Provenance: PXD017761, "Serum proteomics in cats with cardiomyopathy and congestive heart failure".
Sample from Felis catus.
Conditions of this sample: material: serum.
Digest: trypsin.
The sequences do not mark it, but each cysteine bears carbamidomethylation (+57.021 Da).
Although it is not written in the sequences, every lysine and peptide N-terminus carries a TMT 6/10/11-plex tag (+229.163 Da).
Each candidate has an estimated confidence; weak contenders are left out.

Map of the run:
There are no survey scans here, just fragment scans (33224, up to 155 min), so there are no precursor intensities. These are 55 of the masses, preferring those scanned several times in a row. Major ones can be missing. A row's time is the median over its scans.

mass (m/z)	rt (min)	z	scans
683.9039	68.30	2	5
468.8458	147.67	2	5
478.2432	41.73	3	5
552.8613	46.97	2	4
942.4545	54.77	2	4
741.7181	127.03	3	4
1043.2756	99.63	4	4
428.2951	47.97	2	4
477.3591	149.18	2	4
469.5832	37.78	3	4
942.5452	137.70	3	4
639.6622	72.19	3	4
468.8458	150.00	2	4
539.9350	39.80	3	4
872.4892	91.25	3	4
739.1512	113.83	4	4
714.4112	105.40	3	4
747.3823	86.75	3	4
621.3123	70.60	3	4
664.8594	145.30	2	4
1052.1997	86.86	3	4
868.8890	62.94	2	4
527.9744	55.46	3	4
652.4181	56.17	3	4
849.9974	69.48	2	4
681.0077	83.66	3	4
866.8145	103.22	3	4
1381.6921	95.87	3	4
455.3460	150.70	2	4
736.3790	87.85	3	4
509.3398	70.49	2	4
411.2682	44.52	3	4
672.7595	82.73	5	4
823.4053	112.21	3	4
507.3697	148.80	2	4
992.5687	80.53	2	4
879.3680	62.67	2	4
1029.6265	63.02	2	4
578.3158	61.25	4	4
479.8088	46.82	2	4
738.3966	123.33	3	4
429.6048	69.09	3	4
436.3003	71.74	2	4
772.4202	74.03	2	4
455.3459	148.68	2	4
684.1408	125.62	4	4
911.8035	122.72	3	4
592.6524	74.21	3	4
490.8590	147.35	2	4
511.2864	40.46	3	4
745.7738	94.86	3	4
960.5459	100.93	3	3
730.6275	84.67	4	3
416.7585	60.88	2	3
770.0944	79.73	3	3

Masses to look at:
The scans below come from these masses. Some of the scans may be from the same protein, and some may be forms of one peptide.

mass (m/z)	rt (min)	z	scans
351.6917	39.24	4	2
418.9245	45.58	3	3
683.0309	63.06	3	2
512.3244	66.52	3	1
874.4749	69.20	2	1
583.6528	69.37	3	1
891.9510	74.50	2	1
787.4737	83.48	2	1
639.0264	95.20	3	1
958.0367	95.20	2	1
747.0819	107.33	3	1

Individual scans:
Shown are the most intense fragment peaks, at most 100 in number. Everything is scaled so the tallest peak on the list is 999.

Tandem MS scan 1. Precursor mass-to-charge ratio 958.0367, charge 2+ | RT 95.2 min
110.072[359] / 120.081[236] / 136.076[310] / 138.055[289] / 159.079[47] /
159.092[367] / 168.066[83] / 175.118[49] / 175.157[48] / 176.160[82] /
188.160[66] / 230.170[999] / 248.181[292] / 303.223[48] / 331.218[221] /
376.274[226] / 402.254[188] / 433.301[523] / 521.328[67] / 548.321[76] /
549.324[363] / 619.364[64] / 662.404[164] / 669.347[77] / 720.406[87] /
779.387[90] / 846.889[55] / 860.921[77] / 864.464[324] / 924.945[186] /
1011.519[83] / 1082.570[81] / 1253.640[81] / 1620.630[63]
Fragment assignments: imm F = 120.081, intact tag = 230.170, a1 = 303.223, b1 = 331.218, y1 = 376.274, b2 = 402.254, y2 = 433.301, a3 = 521.328, y3 = 548.321, b3 = 549.324, y4 = 619.364, b4 = 662.404, y5 = 720.406, b6 = 864.464, b7 = 1011.519, b8 = 1082.570, y10 = 1253.640
Possible identities:
- TAFISDFAITADGK (confidence 99%)

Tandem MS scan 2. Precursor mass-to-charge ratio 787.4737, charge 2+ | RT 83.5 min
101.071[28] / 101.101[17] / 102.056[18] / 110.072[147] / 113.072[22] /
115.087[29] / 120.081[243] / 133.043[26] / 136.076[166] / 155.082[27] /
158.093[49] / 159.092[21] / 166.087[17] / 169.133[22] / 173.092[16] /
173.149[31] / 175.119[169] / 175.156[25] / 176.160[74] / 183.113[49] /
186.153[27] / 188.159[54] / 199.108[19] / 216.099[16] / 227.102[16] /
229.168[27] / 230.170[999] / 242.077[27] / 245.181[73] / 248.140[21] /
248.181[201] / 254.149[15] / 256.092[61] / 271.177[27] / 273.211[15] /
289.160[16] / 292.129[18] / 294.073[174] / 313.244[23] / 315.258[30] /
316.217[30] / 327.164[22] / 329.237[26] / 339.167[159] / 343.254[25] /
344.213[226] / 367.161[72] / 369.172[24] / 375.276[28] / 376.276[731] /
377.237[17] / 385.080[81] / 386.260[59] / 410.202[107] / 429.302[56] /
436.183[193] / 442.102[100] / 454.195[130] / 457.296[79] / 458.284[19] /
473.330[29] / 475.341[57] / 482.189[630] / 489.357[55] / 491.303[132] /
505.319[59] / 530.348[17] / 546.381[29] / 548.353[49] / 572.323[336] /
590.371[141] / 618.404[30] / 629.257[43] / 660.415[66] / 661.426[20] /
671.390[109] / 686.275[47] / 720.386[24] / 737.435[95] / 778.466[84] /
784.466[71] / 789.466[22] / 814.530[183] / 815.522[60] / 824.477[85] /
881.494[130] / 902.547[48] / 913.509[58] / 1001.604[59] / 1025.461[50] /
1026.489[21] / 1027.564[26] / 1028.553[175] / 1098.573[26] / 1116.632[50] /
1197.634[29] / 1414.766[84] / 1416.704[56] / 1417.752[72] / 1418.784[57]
Fragment assignments: -
Possible identities: unidentified

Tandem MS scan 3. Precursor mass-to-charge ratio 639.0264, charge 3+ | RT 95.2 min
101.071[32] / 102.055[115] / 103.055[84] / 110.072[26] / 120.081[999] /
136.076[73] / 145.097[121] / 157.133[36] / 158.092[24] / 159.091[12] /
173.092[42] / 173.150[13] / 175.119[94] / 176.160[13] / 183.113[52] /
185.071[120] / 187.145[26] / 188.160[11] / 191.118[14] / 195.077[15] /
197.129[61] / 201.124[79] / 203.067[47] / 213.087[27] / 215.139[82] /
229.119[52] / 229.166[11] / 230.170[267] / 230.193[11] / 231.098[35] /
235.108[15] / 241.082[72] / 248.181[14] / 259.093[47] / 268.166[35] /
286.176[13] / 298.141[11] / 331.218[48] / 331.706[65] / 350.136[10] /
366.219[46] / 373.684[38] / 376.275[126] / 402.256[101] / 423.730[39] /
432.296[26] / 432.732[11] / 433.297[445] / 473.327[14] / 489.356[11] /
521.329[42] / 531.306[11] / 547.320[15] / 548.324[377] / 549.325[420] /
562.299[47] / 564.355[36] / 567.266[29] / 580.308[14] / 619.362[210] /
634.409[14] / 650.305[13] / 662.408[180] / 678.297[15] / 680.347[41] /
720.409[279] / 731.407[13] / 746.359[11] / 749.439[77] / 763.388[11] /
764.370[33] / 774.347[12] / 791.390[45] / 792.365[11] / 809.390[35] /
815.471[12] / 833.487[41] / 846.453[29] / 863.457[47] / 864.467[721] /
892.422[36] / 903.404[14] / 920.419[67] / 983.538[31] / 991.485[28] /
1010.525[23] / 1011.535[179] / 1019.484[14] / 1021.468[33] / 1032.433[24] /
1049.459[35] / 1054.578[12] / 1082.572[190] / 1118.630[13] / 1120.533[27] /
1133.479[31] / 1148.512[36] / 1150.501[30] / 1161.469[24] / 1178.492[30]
Same neutral mass as scan 1, at another charge and at about the same time. Recurring here: that scan's b6, b7, b8, y1, y2, y3, y4 and y5.
Fragment assignments: imm F = 120.081, TA-CO internal = 145.097, TA internal = 173.092, IS-H2O internal = 183.113, IT-CO internal = 187.145, IT-H2O internal = 197.129, IS internal = 201.124, SD internal = 203.067, IT internal = 215.139, intact tag = 230.170, AIT-H2O internal = 268.166, AIT internal = 286.176, b1 = 331.218, SDF internal = 350.136, y1 = 376.275, b2 = 402.256, y2 = 433.297, a3 = 521.329, y3 = 548.324, b3 = 549.325, y4 = 619.362, a4 = 634.409, b4 = 662.408, y5 = 720.409, b5 = 749.439, y6 = 833.487, b6-H2O = 846.453, b6 = 864.467, a7 = 983.538, b7 = 1011.535, a8 = 1054.578, b8 = 1082.572
Possible identities:
- TAFISDFAITADGK (confidence 99%)

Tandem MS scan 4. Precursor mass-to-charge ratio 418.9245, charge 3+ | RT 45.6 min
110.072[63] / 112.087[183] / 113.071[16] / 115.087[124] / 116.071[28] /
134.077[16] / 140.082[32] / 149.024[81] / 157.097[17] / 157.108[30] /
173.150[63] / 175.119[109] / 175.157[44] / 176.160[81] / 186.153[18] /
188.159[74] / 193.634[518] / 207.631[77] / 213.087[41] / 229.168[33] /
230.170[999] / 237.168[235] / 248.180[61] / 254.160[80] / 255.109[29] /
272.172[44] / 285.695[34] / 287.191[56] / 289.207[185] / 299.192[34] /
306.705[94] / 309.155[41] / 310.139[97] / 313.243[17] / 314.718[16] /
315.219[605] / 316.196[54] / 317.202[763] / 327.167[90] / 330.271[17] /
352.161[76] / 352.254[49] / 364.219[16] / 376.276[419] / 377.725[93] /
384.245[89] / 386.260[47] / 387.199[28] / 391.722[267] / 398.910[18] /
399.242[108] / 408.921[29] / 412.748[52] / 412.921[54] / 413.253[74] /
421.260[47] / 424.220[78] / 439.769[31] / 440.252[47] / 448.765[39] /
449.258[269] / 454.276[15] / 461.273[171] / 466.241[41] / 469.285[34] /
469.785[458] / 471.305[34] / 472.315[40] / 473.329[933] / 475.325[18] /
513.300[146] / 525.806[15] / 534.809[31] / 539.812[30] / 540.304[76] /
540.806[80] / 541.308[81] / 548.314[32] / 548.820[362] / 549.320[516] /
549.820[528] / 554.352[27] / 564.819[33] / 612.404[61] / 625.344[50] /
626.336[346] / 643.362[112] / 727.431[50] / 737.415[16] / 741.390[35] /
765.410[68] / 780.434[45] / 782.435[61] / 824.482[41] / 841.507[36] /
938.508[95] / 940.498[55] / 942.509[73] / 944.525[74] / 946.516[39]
Fragment assignments: imm R-NH3 = 112.087, PD internal = 213.087, intact tag = 230.170, y2++ = 237.168, RP internal = 254.160, a1 = 289.207, y3-NH3++ = 306.705, PPD internal = 310.139, y3++ = 315.219, b1 = 317.202, y4-NH3++ = 364.219, y1 = 376.276, a2 = 386.260, b5++ = 391.722, y5-NH3++ = 412.748, precursor-H2O+++ = 412.921, precursor-NH3+++ = 413.253, y5++ = 421.260, b6++ = 440.252, y6-NH3++ = 461.273, PPDR internal = 466.241, y6++ = 469.785, y2 = 473.329, y3-NH3 = 612.404, b4 = 626.336, y4-NH3 = 727.431, b5-NH3 = 765.410, b5 = 782.435, y5-NH3 = 824.482, y5 = 841.507
Possible identities:
- SPPDRPK (confidence 95%)

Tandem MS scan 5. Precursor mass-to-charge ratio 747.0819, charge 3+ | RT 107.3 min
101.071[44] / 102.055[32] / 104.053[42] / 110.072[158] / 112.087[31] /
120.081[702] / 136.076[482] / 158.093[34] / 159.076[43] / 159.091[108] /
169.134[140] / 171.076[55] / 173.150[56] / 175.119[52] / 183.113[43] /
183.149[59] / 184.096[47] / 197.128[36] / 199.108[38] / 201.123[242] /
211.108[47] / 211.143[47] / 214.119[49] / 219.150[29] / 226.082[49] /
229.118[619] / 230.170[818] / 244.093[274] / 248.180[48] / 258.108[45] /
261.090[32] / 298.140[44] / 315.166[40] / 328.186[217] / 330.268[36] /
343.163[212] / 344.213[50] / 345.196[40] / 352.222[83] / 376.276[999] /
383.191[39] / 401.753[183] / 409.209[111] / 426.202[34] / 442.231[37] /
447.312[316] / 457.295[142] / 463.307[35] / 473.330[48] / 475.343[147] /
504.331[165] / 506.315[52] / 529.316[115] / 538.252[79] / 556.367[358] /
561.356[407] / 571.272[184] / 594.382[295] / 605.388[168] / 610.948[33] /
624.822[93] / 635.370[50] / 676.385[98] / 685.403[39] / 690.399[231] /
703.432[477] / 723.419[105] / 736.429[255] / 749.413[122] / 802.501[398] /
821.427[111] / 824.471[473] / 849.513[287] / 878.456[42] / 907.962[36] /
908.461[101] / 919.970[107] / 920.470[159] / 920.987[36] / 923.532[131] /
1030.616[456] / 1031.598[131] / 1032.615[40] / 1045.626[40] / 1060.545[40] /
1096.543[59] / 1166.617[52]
Fragment assignments: imm Q = 101.071, imm E = 102.055, imm M = 104.053, imm F = 120.081, intact tag = 230.170, VID internal = 328.186, b1 = 344.213, y1 = 376.276, b2 = 457.295, y2 = 504.331, b3 = 556.367, y3 = 561.356, y4 = 690.399, b4 = 703.432, b5 = 802.501, y5 = 821.427, y6 = 908.461, b7 = 1030.616, y8 = 1096.543
Possible identities:
- NLVFVIDISTSMEGQK (confidence 90%)

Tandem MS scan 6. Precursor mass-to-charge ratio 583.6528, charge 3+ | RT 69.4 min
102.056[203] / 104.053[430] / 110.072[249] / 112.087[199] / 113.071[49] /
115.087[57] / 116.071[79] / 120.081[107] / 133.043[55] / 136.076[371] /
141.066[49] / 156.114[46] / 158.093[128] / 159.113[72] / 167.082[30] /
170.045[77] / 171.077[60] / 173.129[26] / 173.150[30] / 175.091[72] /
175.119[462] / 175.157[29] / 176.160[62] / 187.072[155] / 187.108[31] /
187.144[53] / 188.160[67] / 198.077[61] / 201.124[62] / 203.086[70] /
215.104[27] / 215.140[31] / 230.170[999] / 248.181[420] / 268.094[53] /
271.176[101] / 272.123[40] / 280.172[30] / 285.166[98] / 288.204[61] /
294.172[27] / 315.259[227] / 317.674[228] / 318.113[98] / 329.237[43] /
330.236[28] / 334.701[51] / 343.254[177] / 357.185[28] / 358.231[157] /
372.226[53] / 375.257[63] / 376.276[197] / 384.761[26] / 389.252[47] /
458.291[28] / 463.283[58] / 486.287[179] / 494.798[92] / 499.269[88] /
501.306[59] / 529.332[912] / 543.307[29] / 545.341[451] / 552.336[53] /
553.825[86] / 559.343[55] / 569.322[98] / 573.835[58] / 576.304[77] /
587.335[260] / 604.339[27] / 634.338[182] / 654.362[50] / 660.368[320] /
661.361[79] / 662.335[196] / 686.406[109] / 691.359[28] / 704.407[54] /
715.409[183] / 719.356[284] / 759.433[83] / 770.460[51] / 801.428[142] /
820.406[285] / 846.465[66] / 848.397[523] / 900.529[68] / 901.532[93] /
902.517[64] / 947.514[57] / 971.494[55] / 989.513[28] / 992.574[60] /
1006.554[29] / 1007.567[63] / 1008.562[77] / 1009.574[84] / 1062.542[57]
Fragment assignments: imm R-NH3 = 112.087, y1-NH3 = 158.093, y1 = 175.119, intact tag = 230.170, y2-NH3 = 271.176, VDG internal = 272.123, y2 = 288.204, a1 = 330.236, b1 = 358.231, y3-NH3 = 372.226, y3 = 389.252, a2 = 458.291, b2 = 486.287, y5 = 545.341, a3 = 559.343, b3-H2O = 569.322, b3 = 587.335, y6 = 660.368, b4 = 686.406, y7 = 759.433, b5 = 801.428, y8 = 846.465, y9 = 947.514, b7-H2O = 971.494, b7 = 989.513, y10 = 1062.542
Possible identities:
- QQTVDTSVDGVTIR with an M+1 precursor (confidence 99%)

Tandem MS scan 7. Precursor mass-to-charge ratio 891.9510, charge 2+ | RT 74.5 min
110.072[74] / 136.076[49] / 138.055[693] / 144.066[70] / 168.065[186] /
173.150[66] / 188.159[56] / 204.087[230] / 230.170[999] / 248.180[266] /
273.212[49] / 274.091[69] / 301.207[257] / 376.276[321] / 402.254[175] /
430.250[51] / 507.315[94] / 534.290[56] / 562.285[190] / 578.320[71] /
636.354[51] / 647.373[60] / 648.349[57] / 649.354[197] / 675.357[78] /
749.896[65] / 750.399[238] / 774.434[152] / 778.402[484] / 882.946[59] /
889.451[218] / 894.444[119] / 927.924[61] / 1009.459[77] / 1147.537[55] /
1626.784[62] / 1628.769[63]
Fragment assignments: intact tag = 230.170, a1 = 273.212, b1 = 301.207, y1 = 376.276, b2 = 402.254, y2 = 507.315, a3 = 534.290, b3 = 562.285, y3 = 636.354, a4 = 647.373, b4 = 675.357, b5 = 774.434, precursor-H2O++ = 882.946, b6 = 889.451, y5 = 894.444, y6 = 1009.459, b8 = 1147.537
Possible identities:
- ATCLVDEEEMK (confidence 90%)

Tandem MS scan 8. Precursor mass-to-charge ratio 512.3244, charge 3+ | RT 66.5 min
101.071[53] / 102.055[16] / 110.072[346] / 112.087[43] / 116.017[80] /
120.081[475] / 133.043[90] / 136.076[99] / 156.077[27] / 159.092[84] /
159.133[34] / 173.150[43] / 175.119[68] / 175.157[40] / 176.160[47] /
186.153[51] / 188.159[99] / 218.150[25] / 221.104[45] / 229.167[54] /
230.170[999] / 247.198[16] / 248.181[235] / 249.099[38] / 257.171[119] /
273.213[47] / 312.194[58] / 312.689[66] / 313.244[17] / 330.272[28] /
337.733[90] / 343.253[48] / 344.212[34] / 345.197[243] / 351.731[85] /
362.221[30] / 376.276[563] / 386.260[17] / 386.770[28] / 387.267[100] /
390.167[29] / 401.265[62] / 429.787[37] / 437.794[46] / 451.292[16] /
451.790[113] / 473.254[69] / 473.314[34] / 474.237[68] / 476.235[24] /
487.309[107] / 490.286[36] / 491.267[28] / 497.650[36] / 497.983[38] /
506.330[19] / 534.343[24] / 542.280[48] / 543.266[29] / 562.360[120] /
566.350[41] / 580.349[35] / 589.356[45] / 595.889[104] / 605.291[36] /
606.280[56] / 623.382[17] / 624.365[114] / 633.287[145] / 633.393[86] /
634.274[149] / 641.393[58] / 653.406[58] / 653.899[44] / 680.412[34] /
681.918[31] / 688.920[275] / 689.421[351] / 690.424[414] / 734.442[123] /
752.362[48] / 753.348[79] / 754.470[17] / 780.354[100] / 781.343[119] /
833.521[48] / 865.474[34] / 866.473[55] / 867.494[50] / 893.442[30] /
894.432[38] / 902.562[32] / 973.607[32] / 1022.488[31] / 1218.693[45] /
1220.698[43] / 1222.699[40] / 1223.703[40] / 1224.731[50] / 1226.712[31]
Fragment assignments: imm W = 159.092, intact tag = 230.170, b1 = 345.197, b2++ = 351.731, y1 = 376.276, b3++ = 401.265, b4++ = 451.790, b5++ = 487.309, y2 = 562.360, b6++ = 580.349, y6++ = 595.889, y3 = 633.393, y4 = 734.442, y5 = 833.521, b4 = 902.562, b5 = 973.607
Possible identities:
- DKVTAWK (confidence 99%)

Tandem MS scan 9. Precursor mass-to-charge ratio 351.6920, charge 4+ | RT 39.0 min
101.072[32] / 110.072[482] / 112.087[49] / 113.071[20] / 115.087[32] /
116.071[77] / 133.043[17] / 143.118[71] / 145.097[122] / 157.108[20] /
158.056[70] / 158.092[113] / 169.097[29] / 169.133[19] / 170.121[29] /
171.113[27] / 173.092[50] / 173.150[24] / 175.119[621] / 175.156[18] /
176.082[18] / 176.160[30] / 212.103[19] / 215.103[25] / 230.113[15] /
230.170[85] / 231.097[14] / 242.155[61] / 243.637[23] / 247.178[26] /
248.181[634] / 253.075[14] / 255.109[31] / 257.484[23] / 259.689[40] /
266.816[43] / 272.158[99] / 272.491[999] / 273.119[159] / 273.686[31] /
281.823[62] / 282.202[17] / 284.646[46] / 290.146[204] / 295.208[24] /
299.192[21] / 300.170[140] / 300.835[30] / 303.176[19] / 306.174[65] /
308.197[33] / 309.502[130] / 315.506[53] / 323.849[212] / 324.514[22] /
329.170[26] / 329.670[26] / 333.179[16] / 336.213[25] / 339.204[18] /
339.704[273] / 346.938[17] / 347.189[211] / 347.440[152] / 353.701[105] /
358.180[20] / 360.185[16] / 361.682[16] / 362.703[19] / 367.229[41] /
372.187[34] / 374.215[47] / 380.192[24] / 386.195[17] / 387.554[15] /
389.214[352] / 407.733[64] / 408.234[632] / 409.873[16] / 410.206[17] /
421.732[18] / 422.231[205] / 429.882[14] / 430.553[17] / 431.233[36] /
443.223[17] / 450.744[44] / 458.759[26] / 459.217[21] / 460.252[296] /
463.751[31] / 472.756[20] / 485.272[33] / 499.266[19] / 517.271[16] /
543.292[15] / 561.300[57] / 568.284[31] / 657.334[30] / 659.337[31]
Fragment assignments: -
Possible identities: unassigned

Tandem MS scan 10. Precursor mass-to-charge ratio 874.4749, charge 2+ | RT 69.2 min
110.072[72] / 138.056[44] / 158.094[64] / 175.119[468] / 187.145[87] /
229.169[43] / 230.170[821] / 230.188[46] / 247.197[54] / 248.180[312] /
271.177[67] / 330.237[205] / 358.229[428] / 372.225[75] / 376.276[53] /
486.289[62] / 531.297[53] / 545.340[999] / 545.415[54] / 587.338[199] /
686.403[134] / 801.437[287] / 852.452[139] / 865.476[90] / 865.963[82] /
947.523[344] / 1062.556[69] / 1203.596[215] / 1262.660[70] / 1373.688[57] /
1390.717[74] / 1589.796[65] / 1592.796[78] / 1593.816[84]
Fragment assignments: y1-NH3 = 158.094, y1 = 175.119, intact tag = 230.170, y2-NH3 = 271.177, a1 = 330.237, b1 = 358.229, y3-NH3 = 372.225, b2 = 486.289, y5 = 545.340, b3 = 587.338, b4 = 686.403, b5 = 801.437, precursor-H2O++ = 865.476, precursor-NH3++ = 865.963, y9 = 947.523, y10 = 1062.556, b9 = 1203.596, y12 = 1262.660, y13-NH3 = 1373.688, y13 = 1390.717
Possible identities:
- QQTVDTSVDGVTIR (confidence 99%)

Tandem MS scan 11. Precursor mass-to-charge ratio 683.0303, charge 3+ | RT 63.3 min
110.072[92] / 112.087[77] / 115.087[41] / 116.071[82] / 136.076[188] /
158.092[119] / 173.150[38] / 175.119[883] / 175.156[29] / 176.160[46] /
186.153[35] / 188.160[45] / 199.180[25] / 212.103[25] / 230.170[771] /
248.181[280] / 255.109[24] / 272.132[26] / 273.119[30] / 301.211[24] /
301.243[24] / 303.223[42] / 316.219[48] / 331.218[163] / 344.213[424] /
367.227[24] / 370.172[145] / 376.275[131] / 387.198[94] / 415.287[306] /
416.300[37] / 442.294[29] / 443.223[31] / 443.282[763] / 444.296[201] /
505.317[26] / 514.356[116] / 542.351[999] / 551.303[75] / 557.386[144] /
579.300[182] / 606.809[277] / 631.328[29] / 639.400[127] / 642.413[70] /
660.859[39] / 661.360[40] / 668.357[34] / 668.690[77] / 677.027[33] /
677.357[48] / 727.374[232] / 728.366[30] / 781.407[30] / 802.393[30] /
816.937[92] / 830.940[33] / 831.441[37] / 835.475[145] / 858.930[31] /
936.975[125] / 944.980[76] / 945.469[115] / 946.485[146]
Fragment assignments: imm R-NH3 = 112.087, imm Y = 136.076, y1-NH3 = 158.092, y1 = 175.119, intact tag = 230.170, y2-H2O = 272.132, y2-NH3 = 273.119, a1 = 303.223, b1 = 331.218, y3-NH3 = 370.172, y3 = 387.198, a2 = 416.300, b2 = 444.296, b3 = 557.386, y11++ = 606.809, b9++ = 660.859, b9++ iso1 = 661.360, precursor-H2O+++ = 677.027, precursor-NH3+++ = 677.357, y7 = 727.374, b12++ = 781.407, y14++ = 802.393, b13++ = 830.940, b13++ iso1 = 831.441, b5 = 835.475, y15++ = 858.930, b15++ = 936.975
Possible identities:
- TIIYDNSNR[+14.0157]PSGVPDR (confidence 85%)

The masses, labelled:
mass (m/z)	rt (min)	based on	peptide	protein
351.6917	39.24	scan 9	unknown	-
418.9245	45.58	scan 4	SPPDRPK	ITIH1
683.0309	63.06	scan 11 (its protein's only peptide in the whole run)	TIIYDNSNR[+14.0157]PSGVPDR	Ig lambda variable (A0A291NH89) (rests on one peptide)
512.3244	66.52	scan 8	DKVTAWK	ITIH1
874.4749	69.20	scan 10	QQTVDTSVDGVTIR	ITIH1
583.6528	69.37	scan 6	QQTVDTSVDGVTIR with an M+1 precursor	ITIH1
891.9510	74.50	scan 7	ATCLVDEEEMK	ITIH1
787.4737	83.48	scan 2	unknown	-
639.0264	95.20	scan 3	TAFISDFAITADGK	ITIH1
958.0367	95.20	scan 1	TAFISDFAITADGK	ITIH1
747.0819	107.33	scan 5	NLVFVIDISTSMEGQK	ITIH1

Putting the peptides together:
- Scans 1, 3, 4, 5, 6, 7, 8 and 10: 6 peptides of Inter-alpha-trypsin inhibitor heavy chain H1 (ITIH1, A0ABI8AD18). These scans cover residues 29-35, 40-53, 93-106, 114-120, 291-306 and 537-547 of its 910 residues.